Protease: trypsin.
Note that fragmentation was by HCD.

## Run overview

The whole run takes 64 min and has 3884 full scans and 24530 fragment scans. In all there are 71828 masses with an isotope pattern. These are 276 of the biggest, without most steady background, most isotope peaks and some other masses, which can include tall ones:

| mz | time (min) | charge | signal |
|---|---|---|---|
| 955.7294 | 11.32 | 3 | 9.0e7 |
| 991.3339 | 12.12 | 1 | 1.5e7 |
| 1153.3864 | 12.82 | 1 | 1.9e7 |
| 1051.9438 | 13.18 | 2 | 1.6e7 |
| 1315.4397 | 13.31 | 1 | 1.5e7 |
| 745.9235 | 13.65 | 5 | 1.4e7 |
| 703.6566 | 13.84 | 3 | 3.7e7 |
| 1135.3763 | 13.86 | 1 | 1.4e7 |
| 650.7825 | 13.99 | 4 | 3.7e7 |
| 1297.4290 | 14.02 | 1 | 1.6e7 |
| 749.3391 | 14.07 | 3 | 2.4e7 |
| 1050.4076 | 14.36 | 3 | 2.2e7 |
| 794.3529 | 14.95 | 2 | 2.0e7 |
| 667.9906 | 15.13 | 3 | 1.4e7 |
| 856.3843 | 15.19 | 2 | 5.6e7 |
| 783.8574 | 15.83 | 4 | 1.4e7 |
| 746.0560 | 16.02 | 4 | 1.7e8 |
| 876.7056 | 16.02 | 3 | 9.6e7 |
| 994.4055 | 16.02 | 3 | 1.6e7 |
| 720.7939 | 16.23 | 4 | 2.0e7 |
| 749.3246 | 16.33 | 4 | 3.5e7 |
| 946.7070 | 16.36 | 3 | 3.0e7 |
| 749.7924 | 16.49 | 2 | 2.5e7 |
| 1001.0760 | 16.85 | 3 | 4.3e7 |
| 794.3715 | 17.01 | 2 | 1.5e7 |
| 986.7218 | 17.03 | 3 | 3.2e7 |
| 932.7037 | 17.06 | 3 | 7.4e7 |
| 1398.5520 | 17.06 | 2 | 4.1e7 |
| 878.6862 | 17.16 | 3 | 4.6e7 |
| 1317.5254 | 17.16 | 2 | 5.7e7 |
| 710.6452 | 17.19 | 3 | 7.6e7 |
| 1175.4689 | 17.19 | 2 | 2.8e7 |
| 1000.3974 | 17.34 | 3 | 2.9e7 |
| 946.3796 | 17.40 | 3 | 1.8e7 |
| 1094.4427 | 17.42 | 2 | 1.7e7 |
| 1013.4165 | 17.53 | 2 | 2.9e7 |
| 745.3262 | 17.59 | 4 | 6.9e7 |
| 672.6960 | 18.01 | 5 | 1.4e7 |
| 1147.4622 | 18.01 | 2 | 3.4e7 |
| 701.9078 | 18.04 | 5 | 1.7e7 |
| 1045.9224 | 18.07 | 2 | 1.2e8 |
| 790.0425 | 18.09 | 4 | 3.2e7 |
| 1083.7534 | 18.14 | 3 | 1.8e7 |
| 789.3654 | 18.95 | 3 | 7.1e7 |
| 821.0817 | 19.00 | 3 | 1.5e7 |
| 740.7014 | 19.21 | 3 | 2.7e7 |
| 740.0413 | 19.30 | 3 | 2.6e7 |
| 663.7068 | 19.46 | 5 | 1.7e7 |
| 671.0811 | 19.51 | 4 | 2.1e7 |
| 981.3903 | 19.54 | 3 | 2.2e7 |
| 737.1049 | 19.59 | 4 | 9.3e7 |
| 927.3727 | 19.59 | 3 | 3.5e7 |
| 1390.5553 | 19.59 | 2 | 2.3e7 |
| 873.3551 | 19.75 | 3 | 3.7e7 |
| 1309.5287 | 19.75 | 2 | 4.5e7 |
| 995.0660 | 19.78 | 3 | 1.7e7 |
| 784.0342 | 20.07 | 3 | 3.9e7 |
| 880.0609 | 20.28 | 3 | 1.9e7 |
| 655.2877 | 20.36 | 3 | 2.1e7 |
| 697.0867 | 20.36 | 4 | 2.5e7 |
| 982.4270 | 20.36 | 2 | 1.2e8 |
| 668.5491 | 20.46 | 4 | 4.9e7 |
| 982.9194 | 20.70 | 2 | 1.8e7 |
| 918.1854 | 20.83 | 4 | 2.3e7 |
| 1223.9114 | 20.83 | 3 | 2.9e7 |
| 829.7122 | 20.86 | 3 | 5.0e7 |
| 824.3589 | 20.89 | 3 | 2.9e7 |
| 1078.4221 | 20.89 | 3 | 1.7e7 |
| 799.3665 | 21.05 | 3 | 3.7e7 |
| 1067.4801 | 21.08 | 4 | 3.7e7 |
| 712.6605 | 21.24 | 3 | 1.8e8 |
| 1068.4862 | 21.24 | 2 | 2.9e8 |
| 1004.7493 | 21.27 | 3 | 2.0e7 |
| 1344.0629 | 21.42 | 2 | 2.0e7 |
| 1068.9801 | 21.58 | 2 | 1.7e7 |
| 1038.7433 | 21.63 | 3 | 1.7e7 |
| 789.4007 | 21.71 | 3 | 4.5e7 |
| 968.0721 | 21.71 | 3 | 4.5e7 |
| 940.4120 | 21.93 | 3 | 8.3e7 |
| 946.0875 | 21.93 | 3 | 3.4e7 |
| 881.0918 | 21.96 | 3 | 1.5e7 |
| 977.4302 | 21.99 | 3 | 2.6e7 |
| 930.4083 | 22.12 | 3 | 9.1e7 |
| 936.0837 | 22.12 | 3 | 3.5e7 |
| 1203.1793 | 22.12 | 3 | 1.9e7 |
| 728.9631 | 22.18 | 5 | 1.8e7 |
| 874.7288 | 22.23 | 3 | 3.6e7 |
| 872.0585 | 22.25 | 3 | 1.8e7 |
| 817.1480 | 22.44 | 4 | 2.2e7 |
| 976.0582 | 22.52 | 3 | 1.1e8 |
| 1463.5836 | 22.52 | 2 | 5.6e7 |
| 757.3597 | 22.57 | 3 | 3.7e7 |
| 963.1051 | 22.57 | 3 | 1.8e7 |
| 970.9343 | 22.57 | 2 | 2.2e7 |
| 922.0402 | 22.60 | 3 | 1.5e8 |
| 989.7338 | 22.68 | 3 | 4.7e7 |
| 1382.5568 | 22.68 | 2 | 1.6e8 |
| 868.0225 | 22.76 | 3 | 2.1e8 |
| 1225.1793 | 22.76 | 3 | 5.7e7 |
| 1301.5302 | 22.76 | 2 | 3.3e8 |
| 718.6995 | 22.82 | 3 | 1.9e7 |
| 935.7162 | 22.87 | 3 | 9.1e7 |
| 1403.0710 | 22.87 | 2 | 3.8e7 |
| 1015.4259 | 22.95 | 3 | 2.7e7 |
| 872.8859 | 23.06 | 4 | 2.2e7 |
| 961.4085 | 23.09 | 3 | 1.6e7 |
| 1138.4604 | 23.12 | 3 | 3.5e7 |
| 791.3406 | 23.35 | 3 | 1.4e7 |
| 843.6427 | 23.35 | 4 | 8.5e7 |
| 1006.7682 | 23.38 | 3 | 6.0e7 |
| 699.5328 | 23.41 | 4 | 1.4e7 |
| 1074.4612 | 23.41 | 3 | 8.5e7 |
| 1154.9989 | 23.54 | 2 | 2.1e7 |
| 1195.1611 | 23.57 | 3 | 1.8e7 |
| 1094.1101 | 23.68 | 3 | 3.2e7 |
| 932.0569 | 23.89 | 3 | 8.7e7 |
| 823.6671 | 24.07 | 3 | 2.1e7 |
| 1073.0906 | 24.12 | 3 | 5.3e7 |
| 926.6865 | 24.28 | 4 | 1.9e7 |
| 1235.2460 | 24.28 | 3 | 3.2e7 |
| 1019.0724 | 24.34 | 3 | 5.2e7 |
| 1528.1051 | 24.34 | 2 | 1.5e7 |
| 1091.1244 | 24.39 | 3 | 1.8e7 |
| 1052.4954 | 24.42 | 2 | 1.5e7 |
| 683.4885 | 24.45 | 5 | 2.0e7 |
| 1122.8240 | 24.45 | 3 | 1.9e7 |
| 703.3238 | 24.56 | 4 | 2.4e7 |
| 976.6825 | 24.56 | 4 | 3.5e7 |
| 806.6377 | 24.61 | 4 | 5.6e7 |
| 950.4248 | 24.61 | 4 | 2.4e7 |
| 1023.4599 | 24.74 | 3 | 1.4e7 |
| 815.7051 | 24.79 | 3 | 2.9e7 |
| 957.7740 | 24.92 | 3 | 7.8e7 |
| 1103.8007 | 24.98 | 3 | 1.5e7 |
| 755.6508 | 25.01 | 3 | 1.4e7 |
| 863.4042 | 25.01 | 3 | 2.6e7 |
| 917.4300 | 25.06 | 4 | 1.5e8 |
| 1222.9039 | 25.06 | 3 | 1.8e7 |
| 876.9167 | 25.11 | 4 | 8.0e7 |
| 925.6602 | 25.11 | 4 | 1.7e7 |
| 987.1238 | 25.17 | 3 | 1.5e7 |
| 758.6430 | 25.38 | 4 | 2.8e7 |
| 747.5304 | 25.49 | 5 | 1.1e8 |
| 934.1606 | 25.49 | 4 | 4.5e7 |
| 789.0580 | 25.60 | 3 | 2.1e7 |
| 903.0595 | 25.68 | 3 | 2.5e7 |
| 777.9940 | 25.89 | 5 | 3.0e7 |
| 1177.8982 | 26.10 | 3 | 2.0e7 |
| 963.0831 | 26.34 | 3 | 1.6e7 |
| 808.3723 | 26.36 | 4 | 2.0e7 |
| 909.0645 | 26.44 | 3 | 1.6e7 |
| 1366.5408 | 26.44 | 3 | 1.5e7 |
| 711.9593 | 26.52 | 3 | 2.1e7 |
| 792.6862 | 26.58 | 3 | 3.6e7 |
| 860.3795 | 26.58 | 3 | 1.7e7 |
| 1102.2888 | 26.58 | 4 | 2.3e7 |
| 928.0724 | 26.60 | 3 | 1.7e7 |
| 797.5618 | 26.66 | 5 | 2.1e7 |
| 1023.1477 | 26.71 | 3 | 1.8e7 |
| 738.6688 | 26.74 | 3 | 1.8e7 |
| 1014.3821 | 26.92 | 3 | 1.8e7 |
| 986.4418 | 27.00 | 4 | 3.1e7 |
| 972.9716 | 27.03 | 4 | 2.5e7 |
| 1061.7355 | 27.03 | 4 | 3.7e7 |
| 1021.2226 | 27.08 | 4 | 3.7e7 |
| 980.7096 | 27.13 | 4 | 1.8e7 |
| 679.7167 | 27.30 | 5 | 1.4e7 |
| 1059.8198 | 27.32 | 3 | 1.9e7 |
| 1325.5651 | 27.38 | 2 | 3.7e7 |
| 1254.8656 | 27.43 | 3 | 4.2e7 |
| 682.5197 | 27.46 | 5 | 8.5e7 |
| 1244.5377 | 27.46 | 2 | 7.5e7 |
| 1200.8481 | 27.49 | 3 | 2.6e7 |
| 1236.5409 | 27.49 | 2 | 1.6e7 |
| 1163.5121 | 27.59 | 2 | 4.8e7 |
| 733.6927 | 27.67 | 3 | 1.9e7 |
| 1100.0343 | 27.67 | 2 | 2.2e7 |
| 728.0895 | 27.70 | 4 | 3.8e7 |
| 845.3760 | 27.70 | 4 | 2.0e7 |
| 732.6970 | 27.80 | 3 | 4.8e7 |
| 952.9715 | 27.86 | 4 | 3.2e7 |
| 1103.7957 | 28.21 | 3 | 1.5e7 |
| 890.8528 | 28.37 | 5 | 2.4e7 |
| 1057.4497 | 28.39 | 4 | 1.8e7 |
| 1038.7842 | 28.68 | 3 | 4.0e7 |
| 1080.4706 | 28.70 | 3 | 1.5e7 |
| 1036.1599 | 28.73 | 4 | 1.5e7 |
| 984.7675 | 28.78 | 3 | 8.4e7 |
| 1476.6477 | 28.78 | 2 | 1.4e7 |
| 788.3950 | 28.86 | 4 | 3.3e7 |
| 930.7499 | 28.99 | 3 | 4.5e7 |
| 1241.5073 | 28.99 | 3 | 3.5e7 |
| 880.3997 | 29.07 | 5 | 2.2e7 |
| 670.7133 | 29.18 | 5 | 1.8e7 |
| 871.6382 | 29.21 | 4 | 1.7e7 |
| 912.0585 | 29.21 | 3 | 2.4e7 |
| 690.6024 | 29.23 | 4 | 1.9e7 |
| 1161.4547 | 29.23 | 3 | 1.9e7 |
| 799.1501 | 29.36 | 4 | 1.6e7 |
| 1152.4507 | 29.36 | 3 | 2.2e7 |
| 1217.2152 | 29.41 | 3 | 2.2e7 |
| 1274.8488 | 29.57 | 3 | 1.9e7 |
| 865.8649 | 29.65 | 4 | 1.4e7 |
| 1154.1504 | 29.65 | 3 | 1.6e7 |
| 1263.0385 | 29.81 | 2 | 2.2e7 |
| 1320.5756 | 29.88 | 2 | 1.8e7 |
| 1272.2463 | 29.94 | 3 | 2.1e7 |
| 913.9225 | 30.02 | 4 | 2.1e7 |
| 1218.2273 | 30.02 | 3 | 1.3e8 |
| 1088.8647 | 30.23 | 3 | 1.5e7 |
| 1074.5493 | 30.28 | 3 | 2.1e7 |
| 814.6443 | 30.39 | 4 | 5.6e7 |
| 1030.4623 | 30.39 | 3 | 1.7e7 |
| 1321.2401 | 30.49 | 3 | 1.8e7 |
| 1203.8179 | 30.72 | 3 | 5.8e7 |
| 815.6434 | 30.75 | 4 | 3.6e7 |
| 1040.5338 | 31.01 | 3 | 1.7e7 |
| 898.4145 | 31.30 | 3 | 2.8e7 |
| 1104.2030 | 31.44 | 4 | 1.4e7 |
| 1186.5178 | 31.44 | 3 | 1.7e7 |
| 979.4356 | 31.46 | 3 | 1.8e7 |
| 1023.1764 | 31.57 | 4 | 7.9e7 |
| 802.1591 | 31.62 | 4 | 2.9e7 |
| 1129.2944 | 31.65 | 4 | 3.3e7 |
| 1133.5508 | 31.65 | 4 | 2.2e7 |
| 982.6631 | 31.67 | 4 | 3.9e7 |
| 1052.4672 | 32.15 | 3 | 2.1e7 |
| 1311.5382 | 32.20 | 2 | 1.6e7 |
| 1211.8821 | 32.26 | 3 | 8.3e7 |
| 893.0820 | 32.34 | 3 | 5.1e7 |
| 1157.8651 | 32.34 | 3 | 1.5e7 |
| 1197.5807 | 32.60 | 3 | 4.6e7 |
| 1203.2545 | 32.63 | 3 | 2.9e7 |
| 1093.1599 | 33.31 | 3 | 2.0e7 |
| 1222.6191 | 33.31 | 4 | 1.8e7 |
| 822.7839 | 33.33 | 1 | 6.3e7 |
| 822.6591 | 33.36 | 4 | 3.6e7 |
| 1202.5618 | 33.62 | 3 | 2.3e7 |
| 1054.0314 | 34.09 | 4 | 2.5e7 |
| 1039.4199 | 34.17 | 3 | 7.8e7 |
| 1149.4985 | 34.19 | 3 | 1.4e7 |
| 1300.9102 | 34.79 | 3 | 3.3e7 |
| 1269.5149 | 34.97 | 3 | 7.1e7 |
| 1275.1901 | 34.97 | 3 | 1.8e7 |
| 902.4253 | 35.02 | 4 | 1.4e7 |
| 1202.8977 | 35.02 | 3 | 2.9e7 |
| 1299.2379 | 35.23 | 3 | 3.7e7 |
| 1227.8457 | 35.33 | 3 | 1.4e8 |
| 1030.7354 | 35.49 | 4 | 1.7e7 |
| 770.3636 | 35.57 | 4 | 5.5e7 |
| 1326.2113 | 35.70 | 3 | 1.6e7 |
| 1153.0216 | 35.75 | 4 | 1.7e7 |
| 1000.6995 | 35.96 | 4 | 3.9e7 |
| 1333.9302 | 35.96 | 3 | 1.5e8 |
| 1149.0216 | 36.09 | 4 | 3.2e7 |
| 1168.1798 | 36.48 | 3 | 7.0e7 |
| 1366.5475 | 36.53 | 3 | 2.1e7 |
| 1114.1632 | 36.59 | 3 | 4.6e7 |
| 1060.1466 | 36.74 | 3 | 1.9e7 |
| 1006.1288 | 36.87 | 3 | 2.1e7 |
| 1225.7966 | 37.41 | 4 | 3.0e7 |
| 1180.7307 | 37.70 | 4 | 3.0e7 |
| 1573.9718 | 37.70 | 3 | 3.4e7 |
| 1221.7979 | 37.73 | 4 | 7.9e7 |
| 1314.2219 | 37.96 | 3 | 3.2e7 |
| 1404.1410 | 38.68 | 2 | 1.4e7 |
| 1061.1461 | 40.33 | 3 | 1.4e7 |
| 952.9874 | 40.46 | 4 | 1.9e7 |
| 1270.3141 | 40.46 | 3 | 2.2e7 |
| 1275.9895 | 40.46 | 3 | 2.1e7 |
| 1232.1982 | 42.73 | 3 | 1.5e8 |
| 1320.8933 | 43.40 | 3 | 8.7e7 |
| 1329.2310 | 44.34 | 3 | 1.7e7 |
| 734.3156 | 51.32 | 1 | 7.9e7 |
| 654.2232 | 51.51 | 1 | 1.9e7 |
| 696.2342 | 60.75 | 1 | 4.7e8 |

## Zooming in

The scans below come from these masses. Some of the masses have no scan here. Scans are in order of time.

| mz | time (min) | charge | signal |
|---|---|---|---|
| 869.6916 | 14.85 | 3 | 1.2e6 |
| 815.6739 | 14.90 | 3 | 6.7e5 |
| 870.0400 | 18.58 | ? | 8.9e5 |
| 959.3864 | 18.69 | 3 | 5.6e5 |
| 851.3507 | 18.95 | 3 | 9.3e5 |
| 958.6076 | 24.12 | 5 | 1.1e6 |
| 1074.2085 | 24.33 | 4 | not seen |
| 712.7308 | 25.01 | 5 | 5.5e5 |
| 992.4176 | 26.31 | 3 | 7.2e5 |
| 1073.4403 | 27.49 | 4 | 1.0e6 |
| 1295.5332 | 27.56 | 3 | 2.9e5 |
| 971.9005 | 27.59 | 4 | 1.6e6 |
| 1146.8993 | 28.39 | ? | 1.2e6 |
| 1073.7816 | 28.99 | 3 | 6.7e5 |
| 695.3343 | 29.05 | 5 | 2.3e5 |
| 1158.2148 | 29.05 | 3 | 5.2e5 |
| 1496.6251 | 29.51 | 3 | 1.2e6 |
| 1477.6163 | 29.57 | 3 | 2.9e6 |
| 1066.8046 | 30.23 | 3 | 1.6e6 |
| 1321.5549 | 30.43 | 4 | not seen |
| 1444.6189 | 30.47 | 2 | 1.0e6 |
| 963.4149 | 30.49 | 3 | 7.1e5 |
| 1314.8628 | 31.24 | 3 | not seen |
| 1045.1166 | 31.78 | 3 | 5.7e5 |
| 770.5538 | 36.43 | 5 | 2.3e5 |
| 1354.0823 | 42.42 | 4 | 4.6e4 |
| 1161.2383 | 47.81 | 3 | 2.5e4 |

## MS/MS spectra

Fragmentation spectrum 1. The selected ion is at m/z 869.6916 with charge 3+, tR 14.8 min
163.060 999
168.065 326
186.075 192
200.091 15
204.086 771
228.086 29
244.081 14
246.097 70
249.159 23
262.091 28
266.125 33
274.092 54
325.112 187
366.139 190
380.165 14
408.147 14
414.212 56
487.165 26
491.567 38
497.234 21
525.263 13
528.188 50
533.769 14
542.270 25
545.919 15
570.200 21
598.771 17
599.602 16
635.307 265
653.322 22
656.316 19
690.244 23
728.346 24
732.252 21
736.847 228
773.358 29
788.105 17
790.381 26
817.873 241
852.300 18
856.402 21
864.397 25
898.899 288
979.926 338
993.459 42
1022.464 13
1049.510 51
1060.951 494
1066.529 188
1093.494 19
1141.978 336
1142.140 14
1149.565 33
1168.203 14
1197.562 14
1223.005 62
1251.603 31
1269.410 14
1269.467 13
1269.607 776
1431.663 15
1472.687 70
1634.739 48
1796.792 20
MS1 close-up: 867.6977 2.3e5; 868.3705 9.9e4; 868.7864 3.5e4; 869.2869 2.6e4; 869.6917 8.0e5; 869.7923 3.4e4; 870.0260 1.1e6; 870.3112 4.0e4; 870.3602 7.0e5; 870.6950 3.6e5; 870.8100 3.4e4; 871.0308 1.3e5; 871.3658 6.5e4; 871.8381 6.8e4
Peaks accounted for: [(525.263, "y4"), (653.322, "y5 +Q"), (790.381, "y6 +H"), (414.212, "b3 +YIH"), (542.270, "b4 +Q"), (656.316, "b5 +N"), (635.307, "y5-H2O"), (773.358, "y6-NH3"), (249.159, "a2"), (168.065, "ox HexNAc-2H2O"), (186.075, "ox HexNAc-H2O"), (204.086, "ox HexNAc"), (366.139, "ox HexHexNAc"), (491.567, "Y2+++"), (528.188, "ox Hex2HexNAc"), (533.769, "Y0++"), (599.602, "Y4+++"), (736.847, "Y2++"), (817.873, "Y3++"), (898.899, "Y4++"), (979.926, "Y5++"), (1066.529, "Y0"), (1269.607, "Y1"), (1472.687, "Y2"), (1634.739, "Y3"), (1796.792, "Y4"), (266.125, "int HQ"), (380.165, "int HQN")]
Best hit: YIHQNYTK carrying about 1541 Da of N-glycan of unsettled composition
Posterior probability: 90%

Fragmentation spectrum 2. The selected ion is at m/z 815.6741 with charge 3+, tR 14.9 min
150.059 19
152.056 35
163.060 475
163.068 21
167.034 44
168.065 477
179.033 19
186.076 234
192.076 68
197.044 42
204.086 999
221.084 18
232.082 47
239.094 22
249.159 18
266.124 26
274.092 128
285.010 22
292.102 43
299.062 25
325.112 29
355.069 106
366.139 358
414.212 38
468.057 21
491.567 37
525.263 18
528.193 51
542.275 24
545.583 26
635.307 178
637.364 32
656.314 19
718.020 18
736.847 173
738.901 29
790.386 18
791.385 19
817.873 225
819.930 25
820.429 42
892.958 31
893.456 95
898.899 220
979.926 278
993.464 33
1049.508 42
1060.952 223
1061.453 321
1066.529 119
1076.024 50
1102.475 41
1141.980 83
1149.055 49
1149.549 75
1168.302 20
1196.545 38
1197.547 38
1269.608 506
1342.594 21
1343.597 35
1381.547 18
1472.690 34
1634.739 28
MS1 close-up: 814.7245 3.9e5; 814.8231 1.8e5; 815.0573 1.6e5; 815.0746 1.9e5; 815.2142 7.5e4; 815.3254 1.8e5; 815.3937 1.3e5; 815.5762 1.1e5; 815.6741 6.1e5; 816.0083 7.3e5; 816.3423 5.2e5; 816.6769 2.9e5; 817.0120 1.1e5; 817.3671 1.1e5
Peaks accounted for: [(525.263, "y4"), (790.386, "y6 +HQ"), (414.212, "b3 +YIH"), (542.275, "b4 +Q"), (656.314, "b5 +N"), (635.307, "y5-H2O"), (249.159, "a2"), (168.065, "ox HexNAc-2H2O"), (186.076, "ox HexNAc-H2O"), (204.086, "ox HexNAc"), (366.139, "ox HexHexNAc"), (491.567, "Y2+++"), (528.193, "ox Hex2HexNAc"), (545.583, "Y3+++"), (736.847, "Y2++"), (817.873, "Y3++"), (898.899, "Y4++"), (979.926, "Y5++"), (1066.529, "Y0"), (1269.608, "Y1"), (1472.690, "Y2"), (1634.739, "Y3"), (266.124, "int HQ")]
Best hit: YIHQNYTK carrying about 1378 Da of N-glycan of unsettled composition
Posterior probability: 90%

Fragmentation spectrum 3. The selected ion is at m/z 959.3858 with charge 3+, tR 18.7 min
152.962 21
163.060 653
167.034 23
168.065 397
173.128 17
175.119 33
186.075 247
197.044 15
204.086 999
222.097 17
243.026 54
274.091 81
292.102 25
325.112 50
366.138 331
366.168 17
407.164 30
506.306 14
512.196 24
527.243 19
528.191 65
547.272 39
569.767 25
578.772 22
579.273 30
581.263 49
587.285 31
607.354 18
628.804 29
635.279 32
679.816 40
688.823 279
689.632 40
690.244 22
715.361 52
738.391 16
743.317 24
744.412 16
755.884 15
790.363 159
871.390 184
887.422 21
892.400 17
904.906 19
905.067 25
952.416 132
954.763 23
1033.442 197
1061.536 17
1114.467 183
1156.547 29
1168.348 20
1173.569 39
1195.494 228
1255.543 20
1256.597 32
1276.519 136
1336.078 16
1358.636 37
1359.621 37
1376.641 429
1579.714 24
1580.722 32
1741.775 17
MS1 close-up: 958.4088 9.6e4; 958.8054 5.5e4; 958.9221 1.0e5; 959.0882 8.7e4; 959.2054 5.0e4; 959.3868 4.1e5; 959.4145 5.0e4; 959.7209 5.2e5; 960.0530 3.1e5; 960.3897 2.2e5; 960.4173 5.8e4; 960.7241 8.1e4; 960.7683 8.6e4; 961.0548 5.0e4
Peaks accounted for: [(175.119, "y1 +R"), (506.306, "y4 +AFI"), (607.354, "y5 +T"), (744.412, "y6 +H"), (168.065, "ox HexNAc-2H2O"), (186.075, "ox HexNAc-H2O"), (204.086, "ox HexNAc"), (366.138, "ox HexHexNAc"), (527.243, "Y2+++"), (528.191, "ox Hex2HexNAc"), (581.263, "Y3+++"), (587.285, "Y0++"), (635.279, "Y4+++"), (688.823, "Y1++"), (790.363, "Y2++"), (871.390, "Y3++"), (952.416, "Y4++"), (1033.442, "Y5++"), (1173.569, "Y0"), (1376.641, "Y1"), (1579.714, "Y2"), (1741.775, "Y3"), (1580.722, "Y2 isotope")]
Best hit: EADNHTAFIR carrying about 1703 Da of N-glycan of unsettled composition
Posterior probability: 90%

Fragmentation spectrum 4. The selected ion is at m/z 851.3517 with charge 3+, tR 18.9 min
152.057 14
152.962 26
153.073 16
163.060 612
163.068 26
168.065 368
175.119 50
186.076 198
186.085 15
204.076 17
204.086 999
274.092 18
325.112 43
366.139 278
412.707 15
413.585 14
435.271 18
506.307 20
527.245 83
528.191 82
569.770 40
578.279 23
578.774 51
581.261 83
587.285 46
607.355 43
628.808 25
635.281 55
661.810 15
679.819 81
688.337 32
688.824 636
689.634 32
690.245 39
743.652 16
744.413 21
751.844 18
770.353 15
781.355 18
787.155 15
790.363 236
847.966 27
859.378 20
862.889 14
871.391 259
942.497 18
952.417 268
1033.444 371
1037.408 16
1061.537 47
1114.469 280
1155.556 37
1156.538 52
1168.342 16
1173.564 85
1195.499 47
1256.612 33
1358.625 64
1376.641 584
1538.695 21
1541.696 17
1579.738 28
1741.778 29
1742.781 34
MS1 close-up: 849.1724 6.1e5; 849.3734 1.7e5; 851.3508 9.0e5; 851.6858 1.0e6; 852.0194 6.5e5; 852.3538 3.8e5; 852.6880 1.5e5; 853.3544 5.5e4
Peaks accounted for: [(175.119, "y1 +R"), (435.271, "y3 +FI"), (506.307, "y4 +A"), (607.355, "y5 +T"), (744.413, "y6 +H"), (168.065, "ox HexNAc-2H2O"), (186.076, "ox HexNAc-H2O"), (204.086, "ox HexNAc"), (366.139, "ox HexHexNAc"), (527.245, "Y2+++"), (528.191, "ox Hex2HexNAc"), (581.261, "Y3+++"), (587.285, "Y0++"), (635.281, "Y4+++"), (688.824, "Y1++"), (790.363, "Y2++"), (871.391, "Y3++"), (952.417, "Y4++"), (1033.444, "Y5++"), (1173.564, "Y0"), (1376.641, "Y1"), (1741.778, "Y3"), (1742.781, "Y3 isotope")]
Best hit: EADN(+1378.48)HTAFIR
Posterior probability: 90%

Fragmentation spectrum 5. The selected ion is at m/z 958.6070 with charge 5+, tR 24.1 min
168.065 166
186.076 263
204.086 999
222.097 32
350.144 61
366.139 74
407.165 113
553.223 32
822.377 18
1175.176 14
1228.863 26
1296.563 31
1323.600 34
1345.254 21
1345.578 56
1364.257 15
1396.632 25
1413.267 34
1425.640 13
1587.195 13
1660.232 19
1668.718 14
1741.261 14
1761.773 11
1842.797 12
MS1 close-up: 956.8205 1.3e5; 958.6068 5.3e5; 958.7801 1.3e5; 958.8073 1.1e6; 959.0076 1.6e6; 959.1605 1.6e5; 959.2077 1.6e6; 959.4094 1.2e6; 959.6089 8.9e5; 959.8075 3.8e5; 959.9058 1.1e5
Peaks accounted for: none made
Best hit: unidentified

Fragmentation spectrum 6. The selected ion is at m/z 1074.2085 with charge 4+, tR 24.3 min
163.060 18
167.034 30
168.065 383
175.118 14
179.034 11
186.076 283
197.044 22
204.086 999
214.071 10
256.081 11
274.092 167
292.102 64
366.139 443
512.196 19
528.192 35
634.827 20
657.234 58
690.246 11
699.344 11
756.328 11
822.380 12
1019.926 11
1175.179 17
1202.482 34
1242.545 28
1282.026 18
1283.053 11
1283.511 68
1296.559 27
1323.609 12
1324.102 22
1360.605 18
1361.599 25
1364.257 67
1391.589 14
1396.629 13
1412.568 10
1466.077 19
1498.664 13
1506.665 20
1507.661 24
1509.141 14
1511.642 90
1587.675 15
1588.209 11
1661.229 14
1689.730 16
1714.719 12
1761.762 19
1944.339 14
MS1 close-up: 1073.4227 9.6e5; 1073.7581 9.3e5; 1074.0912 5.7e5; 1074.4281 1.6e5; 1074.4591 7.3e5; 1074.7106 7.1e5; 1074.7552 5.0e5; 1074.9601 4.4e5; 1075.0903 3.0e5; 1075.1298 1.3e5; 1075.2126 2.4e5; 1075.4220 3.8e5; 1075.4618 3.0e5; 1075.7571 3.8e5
Peaks accounted for: none made
Best hit: no peptide assigned

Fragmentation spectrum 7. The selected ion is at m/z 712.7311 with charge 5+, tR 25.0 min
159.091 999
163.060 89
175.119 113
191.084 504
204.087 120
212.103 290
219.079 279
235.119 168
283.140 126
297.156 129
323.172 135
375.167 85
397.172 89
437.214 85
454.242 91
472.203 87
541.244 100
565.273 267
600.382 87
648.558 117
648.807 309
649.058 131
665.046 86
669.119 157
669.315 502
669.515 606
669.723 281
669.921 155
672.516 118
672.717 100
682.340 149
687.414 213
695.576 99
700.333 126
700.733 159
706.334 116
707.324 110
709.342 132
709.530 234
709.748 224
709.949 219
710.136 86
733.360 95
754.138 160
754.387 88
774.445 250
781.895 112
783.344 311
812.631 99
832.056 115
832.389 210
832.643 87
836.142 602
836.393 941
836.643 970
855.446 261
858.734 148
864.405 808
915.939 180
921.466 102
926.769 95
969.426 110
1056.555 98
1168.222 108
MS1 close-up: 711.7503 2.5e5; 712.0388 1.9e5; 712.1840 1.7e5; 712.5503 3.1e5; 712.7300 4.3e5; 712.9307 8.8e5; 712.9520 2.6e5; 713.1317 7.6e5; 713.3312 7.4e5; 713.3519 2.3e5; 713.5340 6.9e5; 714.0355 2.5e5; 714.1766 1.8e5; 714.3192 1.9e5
Peaks accounted for: [(175.119, "y1 +R"), (600.382, "y5"), (687.414, "y6 +S"), (774.445, "y7 +S"), (733.360, "y13++"), (915.939, "y16++ +PHM"), (832.056, "y21+++"), (864.405, "y22+++ +P"), (669.119, "y28^5"), (219.079, "b2 +M(+15.99)A"), (541.244, "b5 +PPQ"), (783.344, "b7 +NQ"), (969.426, "b8 +W"), (191.084, "a2"), (323.172, "int PPQ"), (375.167, "int PNY"), (437.214, "int PPQN"), (565.273, "int PPQNQ"), (159.091, "imm W"), (669.315, "y28^5 isotope"), (669.515, "y28^5 2nd isotope"), (832.389, "y21+++ isotope")]
Best hit: M(+15.99)APPQNQWPNYEEKPHMHTDSNHSSIAIQR
Posterior probability: 90%

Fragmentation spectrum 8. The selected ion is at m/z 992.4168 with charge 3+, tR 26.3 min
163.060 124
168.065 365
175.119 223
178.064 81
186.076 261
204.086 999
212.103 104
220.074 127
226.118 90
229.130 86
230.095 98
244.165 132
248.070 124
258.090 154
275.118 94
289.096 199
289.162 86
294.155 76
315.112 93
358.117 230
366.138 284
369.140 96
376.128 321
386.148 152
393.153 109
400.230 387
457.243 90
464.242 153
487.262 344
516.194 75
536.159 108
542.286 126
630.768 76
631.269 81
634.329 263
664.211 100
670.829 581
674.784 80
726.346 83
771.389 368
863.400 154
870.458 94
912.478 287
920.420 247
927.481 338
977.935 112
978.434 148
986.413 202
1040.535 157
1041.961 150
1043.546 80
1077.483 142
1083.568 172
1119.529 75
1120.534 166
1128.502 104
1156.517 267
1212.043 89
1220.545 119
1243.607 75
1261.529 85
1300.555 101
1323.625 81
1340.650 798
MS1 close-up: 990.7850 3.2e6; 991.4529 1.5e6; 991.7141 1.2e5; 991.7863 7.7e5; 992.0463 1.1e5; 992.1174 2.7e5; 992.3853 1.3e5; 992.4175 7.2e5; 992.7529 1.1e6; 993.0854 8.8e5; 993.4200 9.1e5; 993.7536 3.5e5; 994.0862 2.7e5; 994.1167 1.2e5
Peaks accounted for: [(175.119, "y1 +R"), (400.230, "y4 +PGA"), (487.262, "y5 +S"), (634.329, "y6 +F"), (771.389, "y7 +H"), (870.458, "y8 +V"), (927.481, "y9 +G"), (464.242, "y9++"), (1083.568, "y11 +GV"), (542.286, "y11++"), (1243.607, "y12 +C(+57.02)"), (1340.650, "y13 +P"), (670.829, "y13++"), (863.400, "y16++ +PC(+57.02)Q"), (920.420, "y18++ +GG"), (977.935, "y19++ +D"), (1041.961, "y20++ +Q"), (1077.483, "y21++ +A"), (1156.517, "y23++ +GT"), (1220.545, "y24++ +Q"), (1300.555, "y25++ +C(+57.02)"), (248.070, "b2 +C(+57.02)S"), (376.128, "b3 +Q"), (536.159, "b4 +C(+57.02)"), (664.211, "b5 +Q"), (229.130, "y2-NH3"), (1323.625, "y13-NH3"), (726.346, "y14-NH3++"), (1212.043, "y24-NH3++"), (358.117, "b3-H2O"), (220.074, "a2"), (986.413, "p-H2O+++"), (212.103, "int GGP"), (226.118, "int QP"), (230.095, "int PC(+57.02)-CO"), (258.090, "int PC(+57.02)"), (289.096, "int QC(+57.02)"), (294.155, "int GVH"), (315.112, "int GPC(+57.02)"), (386.148, "int PC(+57.02)Q"), (978.434, "y19++ isotope")]
Best hit: C(+57.02)SQC(+57.02)QGTAQDGGPC(+57.02)QPC(+57.02)GVGVHFSPGAR
Posterior probability: 99%

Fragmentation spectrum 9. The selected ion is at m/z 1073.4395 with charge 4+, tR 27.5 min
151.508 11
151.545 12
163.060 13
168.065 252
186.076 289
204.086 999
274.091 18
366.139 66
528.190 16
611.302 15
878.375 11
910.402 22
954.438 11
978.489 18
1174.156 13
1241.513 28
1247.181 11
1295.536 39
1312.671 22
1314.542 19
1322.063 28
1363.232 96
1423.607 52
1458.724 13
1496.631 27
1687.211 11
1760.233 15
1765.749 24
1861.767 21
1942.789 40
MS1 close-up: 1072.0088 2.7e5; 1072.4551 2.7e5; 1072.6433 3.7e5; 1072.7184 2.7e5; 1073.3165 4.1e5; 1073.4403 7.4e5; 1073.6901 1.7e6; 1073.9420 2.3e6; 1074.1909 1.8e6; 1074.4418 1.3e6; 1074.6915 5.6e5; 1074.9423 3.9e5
Peaks accounted for: none made
Best hit: no peptide assigned

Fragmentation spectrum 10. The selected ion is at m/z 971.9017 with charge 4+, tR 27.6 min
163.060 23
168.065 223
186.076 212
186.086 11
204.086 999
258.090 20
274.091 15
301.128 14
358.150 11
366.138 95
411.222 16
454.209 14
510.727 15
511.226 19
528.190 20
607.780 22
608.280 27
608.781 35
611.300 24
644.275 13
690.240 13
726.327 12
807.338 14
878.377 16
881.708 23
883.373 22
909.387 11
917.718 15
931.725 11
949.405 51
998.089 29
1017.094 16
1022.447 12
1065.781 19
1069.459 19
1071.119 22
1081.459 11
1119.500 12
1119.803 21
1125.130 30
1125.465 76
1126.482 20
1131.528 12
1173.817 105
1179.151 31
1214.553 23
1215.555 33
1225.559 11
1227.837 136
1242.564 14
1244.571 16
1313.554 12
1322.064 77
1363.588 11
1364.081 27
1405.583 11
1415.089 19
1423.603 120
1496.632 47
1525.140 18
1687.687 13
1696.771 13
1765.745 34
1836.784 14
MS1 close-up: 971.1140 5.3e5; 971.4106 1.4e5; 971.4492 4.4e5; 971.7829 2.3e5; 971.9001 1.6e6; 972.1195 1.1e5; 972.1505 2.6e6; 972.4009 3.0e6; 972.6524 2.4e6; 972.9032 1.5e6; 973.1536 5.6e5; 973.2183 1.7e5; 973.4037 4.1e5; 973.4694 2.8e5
Peaks accounted for: [(411.222, "y3 +TYK"), (611.300, "y5 +AE"), (726.327, "y6 +D"), (1069.459, "y9 +DVE"), (1765.745, "y15"), (883.373, "y15++"), (1836.784, "y16 +A"), (186.086, "b2 +NA"), (644.275, "b6"), (807.338, "b7 +Y"), (878.377, "b8 +A"), (168.065, "ox HexNAc-2H2O"), (186.076, "ox HexNAc-H2O"), (204.086, "ox HexNAc"), (366.138, "ox HexHexNAc"), (528.190, "ox Hex2HexNAc"), (881.708, "Y0+++"), (949.405, "Y1+++"), (998.089, "Y1+Fuc+++"), (1017.094, "Y2+++"), (1065.781, "Y2+Fuc+++"), (1071.119, "Y3+++"), (1125.130, "Y4+++"), (1179.151, "Y5+++"), (1322.064, "Y0++"), (1423.603, "Y1++"), (1496.632, "Y1+Fuc++"), (1525.140, "Y2++"), (301.128, "int HY"), (358.150, "int YGH"), (1125.465, "Y4+++ isotope")]
Best hit: N(+1241.45)ATYGHYAPGEEFHDVEDAETYK
Posterior probability: 90%

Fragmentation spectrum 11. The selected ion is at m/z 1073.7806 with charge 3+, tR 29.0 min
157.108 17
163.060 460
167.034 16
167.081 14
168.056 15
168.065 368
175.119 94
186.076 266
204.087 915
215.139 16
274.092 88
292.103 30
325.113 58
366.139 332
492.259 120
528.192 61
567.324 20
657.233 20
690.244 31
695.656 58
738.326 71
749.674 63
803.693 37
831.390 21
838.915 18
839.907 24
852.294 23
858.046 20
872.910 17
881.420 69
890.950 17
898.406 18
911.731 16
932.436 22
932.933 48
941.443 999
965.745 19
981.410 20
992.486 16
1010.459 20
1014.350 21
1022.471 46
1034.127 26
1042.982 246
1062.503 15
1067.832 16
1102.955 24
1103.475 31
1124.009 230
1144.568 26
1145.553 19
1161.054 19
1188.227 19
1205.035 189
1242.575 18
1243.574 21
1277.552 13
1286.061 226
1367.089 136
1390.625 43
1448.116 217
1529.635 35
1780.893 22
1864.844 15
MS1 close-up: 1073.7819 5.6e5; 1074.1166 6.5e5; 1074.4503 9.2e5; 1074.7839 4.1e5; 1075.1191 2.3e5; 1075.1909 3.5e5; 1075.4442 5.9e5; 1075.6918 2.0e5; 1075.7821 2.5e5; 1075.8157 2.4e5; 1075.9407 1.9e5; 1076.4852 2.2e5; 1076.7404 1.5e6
Peaks accounted for: [(175.119, "y1 +R"), (492.259, "y4 +SMV"), (738.326, "y6 +MD"), (981.410, "y8 +QD"), (157.108, "y1-H2O"), (1390.625, "y12-H2O"), (168.065, "ox HexNAc-2H2O"), (186.076, "ox HexNAc-H2O"), (204.087, "ox HexNAc"), (366.139, "ox HexHexNAc"), (528.192, "ox Hex2HexNAc"), (695.656, "Y2+++"), (749.674, "Y3+++"), (803.693, "Y4+++"), (839.907, "Y0++"), (941.443, "Y1++"), (1042.982, "Y2++"), (1124.009, "Y3++"), (1205.035, "Y4++"), (1286.061, "Y5++")]
Best hit: RNQSLVQDMDSMVR, glycosylated (about 1541 Da of glycan, composition uncertain)
Posterior probability: 90%

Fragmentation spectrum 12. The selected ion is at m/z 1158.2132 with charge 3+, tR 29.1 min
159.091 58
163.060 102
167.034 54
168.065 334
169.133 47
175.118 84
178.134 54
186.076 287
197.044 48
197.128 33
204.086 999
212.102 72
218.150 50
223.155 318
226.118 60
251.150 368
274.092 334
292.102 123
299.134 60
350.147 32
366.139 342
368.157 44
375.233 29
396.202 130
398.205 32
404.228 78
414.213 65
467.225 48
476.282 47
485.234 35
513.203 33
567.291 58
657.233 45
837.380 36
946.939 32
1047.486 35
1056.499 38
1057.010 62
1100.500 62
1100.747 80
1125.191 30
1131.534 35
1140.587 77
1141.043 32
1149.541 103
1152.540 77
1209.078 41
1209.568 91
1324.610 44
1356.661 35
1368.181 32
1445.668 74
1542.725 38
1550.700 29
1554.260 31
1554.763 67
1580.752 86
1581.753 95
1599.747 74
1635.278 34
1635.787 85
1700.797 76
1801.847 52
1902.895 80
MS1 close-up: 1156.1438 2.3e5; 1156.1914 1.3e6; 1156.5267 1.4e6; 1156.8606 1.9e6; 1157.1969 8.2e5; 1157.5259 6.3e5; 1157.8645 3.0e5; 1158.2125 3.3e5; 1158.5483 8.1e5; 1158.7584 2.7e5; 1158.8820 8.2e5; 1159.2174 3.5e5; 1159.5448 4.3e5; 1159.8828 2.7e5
Peaks accounted for: [(218.150, "y2 +AK"), (404.228, "y3 +W"), (567.291, "y4 +Y"), (1580.752, "y13"), (1209.078, "y21++"), (1581.753, "y28++"), (1125.191, "y30+++ +PN"), (197.128, "b2 +VP"), (398.205, "b4 +NS"), (485.234, "b5 +S"), (1056.499, "b10"), (1554.763, "b15"), (946.939, "b18++ +SHN"), (396.202, "y6-NH3++"), (467.225, "b5-H2O"), (1131.534, "b22-NH3++"), (169.133, "a2"), (1152.540, "p-NH3+++"), (159.091, "imm W")]
Best hit: VPNSSVNQTEPQVSSSHNPTSTEEQQLYWAK
Posterior probability: 90%

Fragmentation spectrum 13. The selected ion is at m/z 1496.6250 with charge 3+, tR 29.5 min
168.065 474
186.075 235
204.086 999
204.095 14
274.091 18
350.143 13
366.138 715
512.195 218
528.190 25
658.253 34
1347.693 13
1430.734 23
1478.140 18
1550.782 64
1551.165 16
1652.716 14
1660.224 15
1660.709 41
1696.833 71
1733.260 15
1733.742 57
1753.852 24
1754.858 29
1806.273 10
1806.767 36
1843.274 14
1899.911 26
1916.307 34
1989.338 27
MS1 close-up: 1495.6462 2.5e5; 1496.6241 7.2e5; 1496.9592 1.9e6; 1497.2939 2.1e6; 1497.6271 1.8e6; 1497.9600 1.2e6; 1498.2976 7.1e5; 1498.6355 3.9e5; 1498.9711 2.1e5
Peaks accounted for: none made
Best hit: no reliable match

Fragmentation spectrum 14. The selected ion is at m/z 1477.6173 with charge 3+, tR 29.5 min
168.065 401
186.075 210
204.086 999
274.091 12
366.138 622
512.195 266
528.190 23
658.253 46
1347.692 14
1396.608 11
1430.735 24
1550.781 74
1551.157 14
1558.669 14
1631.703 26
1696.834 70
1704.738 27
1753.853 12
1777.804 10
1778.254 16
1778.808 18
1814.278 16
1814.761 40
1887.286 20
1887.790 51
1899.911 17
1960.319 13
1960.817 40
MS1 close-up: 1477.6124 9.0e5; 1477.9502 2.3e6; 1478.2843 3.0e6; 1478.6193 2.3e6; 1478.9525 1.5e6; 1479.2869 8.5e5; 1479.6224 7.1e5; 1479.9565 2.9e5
Peaks accounted for: none made
Best hit: unidentified

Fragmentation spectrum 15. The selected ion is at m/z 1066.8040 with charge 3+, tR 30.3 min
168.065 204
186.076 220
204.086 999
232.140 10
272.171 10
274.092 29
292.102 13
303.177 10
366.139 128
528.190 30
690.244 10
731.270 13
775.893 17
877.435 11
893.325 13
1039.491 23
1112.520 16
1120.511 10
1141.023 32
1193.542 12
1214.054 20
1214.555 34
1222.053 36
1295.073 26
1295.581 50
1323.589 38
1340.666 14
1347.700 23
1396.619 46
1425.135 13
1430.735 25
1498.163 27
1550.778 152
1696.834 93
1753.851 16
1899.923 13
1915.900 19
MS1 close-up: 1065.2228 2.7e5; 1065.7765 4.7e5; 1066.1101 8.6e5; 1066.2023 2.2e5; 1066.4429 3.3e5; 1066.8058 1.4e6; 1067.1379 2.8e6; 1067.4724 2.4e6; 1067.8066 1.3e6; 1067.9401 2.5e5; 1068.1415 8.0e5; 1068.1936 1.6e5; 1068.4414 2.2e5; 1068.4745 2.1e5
Peaks accounted for: none made
Best hit: no peptide assigned

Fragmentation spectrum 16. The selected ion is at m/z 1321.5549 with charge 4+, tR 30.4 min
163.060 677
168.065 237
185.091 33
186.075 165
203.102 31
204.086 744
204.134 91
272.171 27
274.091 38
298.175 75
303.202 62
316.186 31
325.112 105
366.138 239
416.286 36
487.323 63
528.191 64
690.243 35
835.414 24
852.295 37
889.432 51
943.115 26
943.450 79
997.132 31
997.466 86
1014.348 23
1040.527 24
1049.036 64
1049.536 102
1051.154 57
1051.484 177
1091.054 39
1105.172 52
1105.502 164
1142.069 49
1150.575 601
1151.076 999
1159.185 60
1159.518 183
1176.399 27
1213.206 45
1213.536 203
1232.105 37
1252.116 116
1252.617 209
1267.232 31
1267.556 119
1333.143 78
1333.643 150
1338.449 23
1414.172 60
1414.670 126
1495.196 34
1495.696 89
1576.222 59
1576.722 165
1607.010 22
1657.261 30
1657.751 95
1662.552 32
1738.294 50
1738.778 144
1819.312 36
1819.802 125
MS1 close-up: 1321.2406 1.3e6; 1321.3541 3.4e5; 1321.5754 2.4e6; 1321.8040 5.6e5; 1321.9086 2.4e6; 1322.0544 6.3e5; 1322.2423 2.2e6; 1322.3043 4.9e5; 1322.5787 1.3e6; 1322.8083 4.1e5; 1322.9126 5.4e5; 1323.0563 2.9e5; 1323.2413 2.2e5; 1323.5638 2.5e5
Peaks accounted for: none made
Best hit: not identified

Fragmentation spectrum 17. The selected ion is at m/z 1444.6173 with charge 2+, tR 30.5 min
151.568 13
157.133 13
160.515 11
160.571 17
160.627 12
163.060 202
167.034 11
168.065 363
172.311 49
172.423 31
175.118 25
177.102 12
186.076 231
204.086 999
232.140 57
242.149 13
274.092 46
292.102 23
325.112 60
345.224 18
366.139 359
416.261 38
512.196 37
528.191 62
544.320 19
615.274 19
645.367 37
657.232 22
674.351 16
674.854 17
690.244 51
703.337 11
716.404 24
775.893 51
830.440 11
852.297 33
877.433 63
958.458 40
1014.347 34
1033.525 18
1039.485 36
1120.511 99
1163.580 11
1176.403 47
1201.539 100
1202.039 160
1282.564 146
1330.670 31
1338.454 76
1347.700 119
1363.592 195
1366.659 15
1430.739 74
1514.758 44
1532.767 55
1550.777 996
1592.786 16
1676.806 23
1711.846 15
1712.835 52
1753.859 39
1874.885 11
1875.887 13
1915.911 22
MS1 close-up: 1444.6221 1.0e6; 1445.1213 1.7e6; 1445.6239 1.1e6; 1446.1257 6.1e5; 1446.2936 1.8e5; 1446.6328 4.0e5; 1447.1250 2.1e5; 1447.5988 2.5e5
Peaks accounted for: [(175.118, "y1 +R"), (232.140, "y2 +G"), (345.224, "y3 +L"), (416.261, "y4 +A"), (544.320, "y5 +Q"), (645.367, "y6 +T"), (716.404, "y7 +A"), (830.440, "y8 +N"), (1163.580, "y11 +GFE"), (242.149, "b3 +ALG"), (703.337, "b7"), (615.274, "b6-NH3"), (157.133, "a2"), (168.065, "ox HexNAc-2H2O"), (186.076, "ox HexNAc-H2O"), (204.086, "ox HexNAc"), (366.139, "ox HexHexNAc"), (528.191, "ox Hex2HexNAc"), (674.351, "Y0++"), (775.893, "Y1++"), (877.433, "Y2++"), (958.458, "Y3++"), (1039.485, "Y4++"), (1120.511, "Y5++"), (1347.700, "Y0"), (1550.777, "Y1"), (1753.859, "Y2"), (1915.911, "Y3"), (674.854, "Y0++ isotope")]
Best hit: ALGFENATQALGR, glycosylated (about 1541 Da of glycan, composition uncertain)
Posterior probability: 90%

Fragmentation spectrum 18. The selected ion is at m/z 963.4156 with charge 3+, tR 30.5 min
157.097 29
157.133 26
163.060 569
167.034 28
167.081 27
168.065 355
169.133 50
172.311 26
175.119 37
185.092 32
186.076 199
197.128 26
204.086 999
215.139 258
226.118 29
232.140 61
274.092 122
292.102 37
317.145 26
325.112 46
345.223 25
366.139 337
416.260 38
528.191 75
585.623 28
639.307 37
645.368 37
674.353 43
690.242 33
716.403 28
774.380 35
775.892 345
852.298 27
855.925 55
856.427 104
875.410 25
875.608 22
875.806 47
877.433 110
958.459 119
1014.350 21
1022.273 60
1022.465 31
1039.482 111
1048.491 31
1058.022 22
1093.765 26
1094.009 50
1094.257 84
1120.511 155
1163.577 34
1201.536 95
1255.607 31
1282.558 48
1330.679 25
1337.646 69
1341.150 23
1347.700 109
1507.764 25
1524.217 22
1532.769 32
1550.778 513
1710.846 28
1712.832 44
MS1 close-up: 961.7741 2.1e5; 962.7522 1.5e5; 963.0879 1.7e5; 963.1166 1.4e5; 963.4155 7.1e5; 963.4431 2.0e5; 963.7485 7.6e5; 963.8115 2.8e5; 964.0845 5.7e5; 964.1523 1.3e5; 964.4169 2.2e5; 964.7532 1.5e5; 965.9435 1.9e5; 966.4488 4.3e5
Peaks accounted for: [(175.119, "y1 +R"), (232.140, "y2 +G"), (345.223, "y3 +L"), (416.260, "y4 +A"), (645.368, "y6 +TQ"), (716.403, "y7 +A"), (1163.577, "y11"), (157.133, "a2"), (168.065, "ox HexNAc-2H2O"), (186.076, "ox HexNAc-H2O"), (204.086, "ox HexNAc"), (366.139, "ox HexHexNAc"), (528.191, "ox Hex2HexNAc"), (639.307, "Y3+++"), (674.353, "Y0++"), (775.892, "Y1++"), (877.433, "Y2++"), (958.459, "Y3++"), (1039.482, "Y4++"), (1120.511, "Y5++"), (1347.700, "Y0"), (1550.778, "Y1")]
Best hit: ALGFENATQALGR, glycosylated (about 1541 Da of glycan, composition uncertain)
Posterior probability: 90%

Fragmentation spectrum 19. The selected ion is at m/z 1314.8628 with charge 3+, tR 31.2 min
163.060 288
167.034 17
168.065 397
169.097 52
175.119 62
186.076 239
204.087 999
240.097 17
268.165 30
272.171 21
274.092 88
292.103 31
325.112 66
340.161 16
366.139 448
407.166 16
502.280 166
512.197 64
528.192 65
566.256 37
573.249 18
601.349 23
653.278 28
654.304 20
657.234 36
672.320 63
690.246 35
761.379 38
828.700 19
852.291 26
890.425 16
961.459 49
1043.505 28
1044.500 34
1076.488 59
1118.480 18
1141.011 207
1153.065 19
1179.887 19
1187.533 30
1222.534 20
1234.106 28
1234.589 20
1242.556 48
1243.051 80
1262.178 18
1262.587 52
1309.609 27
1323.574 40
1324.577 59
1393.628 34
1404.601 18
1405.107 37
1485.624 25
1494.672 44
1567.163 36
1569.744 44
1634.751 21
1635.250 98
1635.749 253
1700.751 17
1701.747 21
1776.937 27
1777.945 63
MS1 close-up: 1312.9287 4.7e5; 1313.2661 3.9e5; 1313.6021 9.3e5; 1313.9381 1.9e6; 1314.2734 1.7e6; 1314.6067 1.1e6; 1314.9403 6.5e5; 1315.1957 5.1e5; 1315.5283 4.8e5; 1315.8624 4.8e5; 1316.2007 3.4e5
Peaks accounted for: [(175.119, "y1 +R"), (502.280, "y4 +PMV"), (601.349, "y5 +V"), (761.379, "y6 +C(+57.02)"), (890.425, "y7 +E"), (961.459, "y8 +A"), (1076.488, "y9 +D"), (1262.587, "y11 +SV"), (1393.628, "y12 +M"), (1494.672, "y13 +T"), (566.256, "b6-H2O"), (168.065, "ox HexNAc-2H2O"), (186.076, "ox HexNAc-H2O"), (204.087, "ox HexNAc"), (366.139, "ox HexHexNAc"), (528.192, "ox Hex2HexNAc"), (828.700, "Y2+++"), (1141.011, "Y1++"), (1242.556, "Y2++"), (1323.574, "Y3++"), (1404.601, "Y4++"), (1485.624, "Y5++"), (1243.051, "Y2++ isotope"), (1405.107, "Y4++ isotope")]
Best hit: EPGSNVTMSVDAEC(+57.02)VPMVR, glycosylated (about 1865 Da of glycan, composition uncertain)
Posterior probability: 90%

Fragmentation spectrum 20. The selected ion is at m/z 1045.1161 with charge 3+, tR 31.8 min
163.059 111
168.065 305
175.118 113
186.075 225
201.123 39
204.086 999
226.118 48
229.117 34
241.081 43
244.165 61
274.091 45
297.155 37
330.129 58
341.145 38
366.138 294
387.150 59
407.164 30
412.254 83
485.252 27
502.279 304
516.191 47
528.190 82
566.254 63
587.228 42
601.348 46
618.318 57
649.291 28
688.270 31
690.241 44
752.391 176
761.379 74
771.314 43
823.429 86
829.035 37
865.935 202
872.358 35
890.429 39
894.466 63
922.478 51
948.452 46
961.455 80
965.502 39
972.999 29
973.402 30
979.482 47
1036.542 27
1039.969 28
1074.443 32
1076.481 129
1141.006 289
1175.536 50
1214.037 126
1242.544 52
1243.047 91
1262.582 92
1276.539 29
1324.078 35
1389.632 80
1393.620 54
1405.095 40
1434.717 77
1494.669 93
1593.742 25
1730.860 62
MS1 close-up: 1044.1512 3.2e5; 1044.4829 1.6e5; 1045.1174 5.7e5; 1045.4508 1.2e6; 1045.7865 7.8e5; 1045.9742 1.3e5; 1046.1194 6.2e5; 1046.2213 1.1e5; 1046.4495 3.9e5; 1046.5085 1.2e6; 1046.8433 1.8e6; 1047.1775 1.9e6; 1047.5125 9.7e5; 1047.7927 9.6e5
Peaks accounted for: [(175.118, "y1 +R"), (502.279, "y4 +PMV"), (601.348, "y5 +V"), (761.379, "y6 +C(+57.02)"), (961.455, "y8 +AE"), (1076.481, "y9 +D"), (1262.582, "y11 +SV"), (1393.620, "y12 +M"), (1494.669, "y13 +T"), (1593.742, "y14 +V"), (485.252, "y4-NH3"), (566.254, "b6-H2O"), (168.065, "ox HexNAc-2H2O"), (186.075, "ox HexNAc-H2O"), (204.086, "ox HexNAc"), (366.138, "ox HexHexNAc"), (528.190, "ox Hex2HexNAc"), (1141.006, "Y1++"), (1242.544, "Y2++"), (201.123, "int VT"), (1243.047, "Y2++ isotope")]
Best hit: EPGSNVTMSVDAEC(+57.02)VPMVR plus an N-glycan near 1054 Da; its composition is open, taking the precursor as the M+1 isotope peak
Posterior probability: 90%

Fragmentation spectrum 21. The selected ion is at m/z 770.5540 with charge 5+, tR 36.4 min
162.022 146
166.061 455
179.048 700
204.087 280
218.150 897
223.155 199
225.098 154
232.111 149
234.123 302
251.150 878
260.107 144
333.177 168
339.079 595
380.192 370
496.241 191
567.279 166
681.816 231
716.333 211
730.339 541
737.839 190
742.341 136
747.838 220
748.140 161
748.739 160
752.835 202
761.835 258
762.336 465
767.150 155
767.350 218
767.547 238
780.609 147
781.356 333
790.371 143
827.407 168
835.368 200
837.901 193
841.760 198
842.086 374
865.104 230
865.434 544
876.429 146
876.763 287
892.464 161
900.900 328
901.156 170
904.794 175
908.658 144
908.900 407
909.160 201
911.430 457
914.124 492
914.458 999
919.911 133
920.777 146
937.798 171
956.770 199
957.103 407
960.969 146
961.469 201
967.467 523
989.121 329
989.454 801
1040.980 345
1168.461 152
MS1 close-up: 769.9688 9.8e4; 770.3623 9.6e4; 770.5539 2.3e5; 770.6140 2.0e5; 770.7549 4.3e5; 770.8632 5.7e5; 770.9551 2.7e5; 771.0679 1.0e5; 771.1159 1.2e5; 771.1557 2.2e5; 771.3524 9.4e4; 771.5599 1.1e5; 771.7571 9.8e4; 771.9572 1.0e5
Peaks accounted for: [(218.150, "y2 +AK"), (333.177, "y3 +D"), (496.241, "y4 +Y"), (567.279, "y5 +A"), (730.339, "y6 +Y"), (737.839, "y13++"), (781.356, "y14++ +S"), (837.901, "y15++ +L"), (911.430, "y16++ +F"), (960.969, "y17++ +V"), (1040.980, "y18++ +C(+57.02)"), (251.150, "b2 +IH"), (380.192, "b3 +E"), (681.816, "b13++"), (761.835, "b14++ +C(+57.02)"), (835.368, "b15++ +F"), (957.103, "b26+++"), (752.835, "b14-H2O++"), (223.155, "a2"), (767.150, "p-NH3^5"), (762.336, "b14++ isotope"), (767.350, "p-NH3^5 isotope"), (767.547, "p-NH3^5 2nd isotope"), (961.469, "y17++ isotope")]
Best hit: IHEVSTVSHADADC(+57.02)FVC(+57.02)VFLSHGEGNHIYAYDAK
Posterior probability: 99%

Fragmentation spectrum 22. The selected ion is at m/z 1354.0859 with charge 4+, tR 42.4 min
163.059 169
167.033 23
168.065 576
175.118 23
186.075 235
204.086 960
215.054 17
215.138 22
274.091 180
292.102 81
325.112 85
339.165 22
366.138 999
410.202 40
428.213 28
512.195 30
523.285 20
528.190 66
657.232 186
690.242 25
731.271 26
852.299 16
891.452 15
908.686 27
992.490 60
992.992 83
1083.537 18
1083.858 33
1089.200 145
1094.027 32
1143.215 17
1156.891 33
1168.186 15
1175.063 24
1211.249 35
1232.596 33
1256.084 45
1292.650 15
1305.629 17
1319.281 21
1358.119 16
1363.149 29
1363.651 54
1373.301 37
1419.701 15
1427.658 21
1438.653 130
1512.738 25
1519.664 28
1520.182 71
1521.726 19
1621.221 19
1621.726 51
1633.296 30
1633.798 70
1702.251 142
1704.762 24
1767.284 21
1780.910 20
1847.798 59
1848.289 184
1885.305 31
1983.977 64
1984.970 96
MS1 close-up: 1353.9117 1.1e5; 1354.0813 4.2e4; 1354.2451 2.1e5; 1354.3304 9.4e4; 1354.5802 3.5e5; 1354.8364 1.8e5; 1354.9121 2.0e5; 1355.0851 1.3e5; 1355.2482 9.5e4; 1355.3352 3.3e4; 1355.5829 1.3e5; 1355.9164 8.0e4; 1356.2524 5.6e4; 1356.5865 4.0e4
Peaks accounted for: none made
Best hit: no confident match

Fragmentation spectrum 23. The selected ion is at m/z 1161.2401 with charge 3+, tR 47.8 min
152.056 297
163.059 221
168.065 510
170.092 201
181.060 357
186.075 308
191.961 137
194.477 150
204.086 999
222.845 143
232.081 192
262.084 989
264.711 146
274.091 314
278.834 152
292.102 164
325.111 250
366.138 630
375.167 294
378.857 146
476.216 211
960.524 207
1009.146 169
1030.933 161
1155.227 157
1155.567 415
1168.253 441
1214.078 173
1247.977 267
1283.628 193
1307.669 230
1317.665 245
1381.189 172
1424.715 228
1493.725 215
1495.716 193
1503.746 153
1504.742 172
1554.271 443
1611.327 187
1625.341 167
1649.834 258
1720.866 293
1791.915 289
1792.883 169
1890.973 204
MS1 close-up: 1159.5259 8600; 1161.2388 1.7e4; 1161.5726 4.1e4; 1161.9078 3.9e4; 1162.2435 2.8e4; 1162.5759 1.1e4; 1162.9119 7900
Peaks accounted for: [(960.524, "y9"), (1307.669, "y12 +FEA"), (1493.725, "y14 +GE"), (1649.834, "y16 +GV"), (1720.866, "y17 +A"), (1791.915, "y18 +A"), (1890.973, "y19 +V"), (1381.189, "y27++"), (1424.715, "y28++ +S"), (1503.746, "y30++ +GT"), (1554.271, "y31++ +T"), (262.084, "b2 +NM(+15.99)"), (375.167, "b3 +I"), (476.216, "b4 +T"), (1155.227, "p-H2O+++"), (1155.567, "p-NH3+++")]
Best hit: NM(+15.99)ITGTSQADC(+57.02)AVLIVAAGVGEFEAGISKNGQTR
Posterior probability: 90%

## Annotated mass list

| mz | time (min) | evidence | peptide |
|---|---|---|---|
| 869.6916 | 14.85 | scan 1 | YIHQNYTK carrying about 1541 Da of N-glycan of unsettled composition |
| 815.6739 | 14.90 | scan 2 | YIHQNYTK, glycosylated (about 1378 Da of glycan, composition uncertain) |
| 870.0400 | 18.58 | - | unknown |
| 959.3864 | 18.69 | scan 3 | EADNHTAFIR plus an N-glycan near 1703 Da; its composition is open |
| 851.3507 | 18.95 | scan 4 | EADN(+1378.48)HTAFIR |
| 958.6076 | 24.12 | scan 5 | unknown |
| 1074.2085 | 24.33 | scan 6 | unknown |
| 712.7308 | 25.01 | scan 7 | M(+15.99)APPQNQWPNYEEKPHMHTDSNHSSIAIQR |
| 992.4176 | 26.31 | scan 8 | C(+57.02)SQC(+57.02)QGTAQDGGPC(+57.02)QPC(+57.02)GVGVHFSPGAR |
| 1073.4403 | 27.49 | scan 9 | unknown |
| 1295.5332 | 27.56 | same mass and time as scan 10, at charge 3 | N(+1241.45)ATYGHYAPGEEFHDVEDAETYK |
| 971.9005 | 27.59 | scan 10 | N(+1241.45)ATYGHYAPGEEFHDVEDAETYK |
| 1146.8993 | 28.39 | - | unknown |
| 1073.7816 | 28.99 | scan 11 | RNQSLVQDMDSMVR plus an N-glycan near 1541 Da; its composition is open |
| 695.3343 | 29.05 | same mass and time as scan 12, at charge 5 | VPNSSVNQTEPQVSSSHNPTSTEEQQLYWAK |
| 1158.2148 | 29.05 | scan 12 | VPNSSVNQTEPQVSSSHNPTSTEEQQLYWAK |
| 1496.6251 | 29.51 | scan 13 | unknown |
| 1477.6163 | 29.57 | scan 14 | unknown |
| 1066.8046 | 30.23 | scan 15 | unknown |
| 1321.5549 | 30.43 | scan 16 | unknown |
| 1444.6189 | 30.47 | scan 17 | ALGFENATQALGR plus an N-glycan near 1541 Da; its composition is open |
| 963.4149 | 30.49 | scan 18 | ALGFENATQALGR with an N-glycan of about 1541 Da, composition not settled |
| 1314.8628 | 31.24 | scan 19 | EPGSNVTMSVDAEC(+57.02)VPMVR plus an N-glycan near 1865 Da; its composition is open |
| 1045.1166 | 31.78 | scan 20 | EPGSNVTMSVDAEC(+57.02)VPMVR, glycosylated (about 1054 Da of glycan, composition uncertain), taking the precursor as the M+1 isotope peak |
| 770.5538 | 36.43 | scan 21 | IHEVSTVSHADADC(+57.02)FVC(+57.02)VFLSHGEGNHIYAYDAK |
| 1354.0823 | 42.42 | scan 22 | unknown |
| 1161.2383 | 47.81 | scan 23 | NM(+15.99)ITGTSQADC(+57.02)AVLIVAAGVGEFEAGISKNGQTR |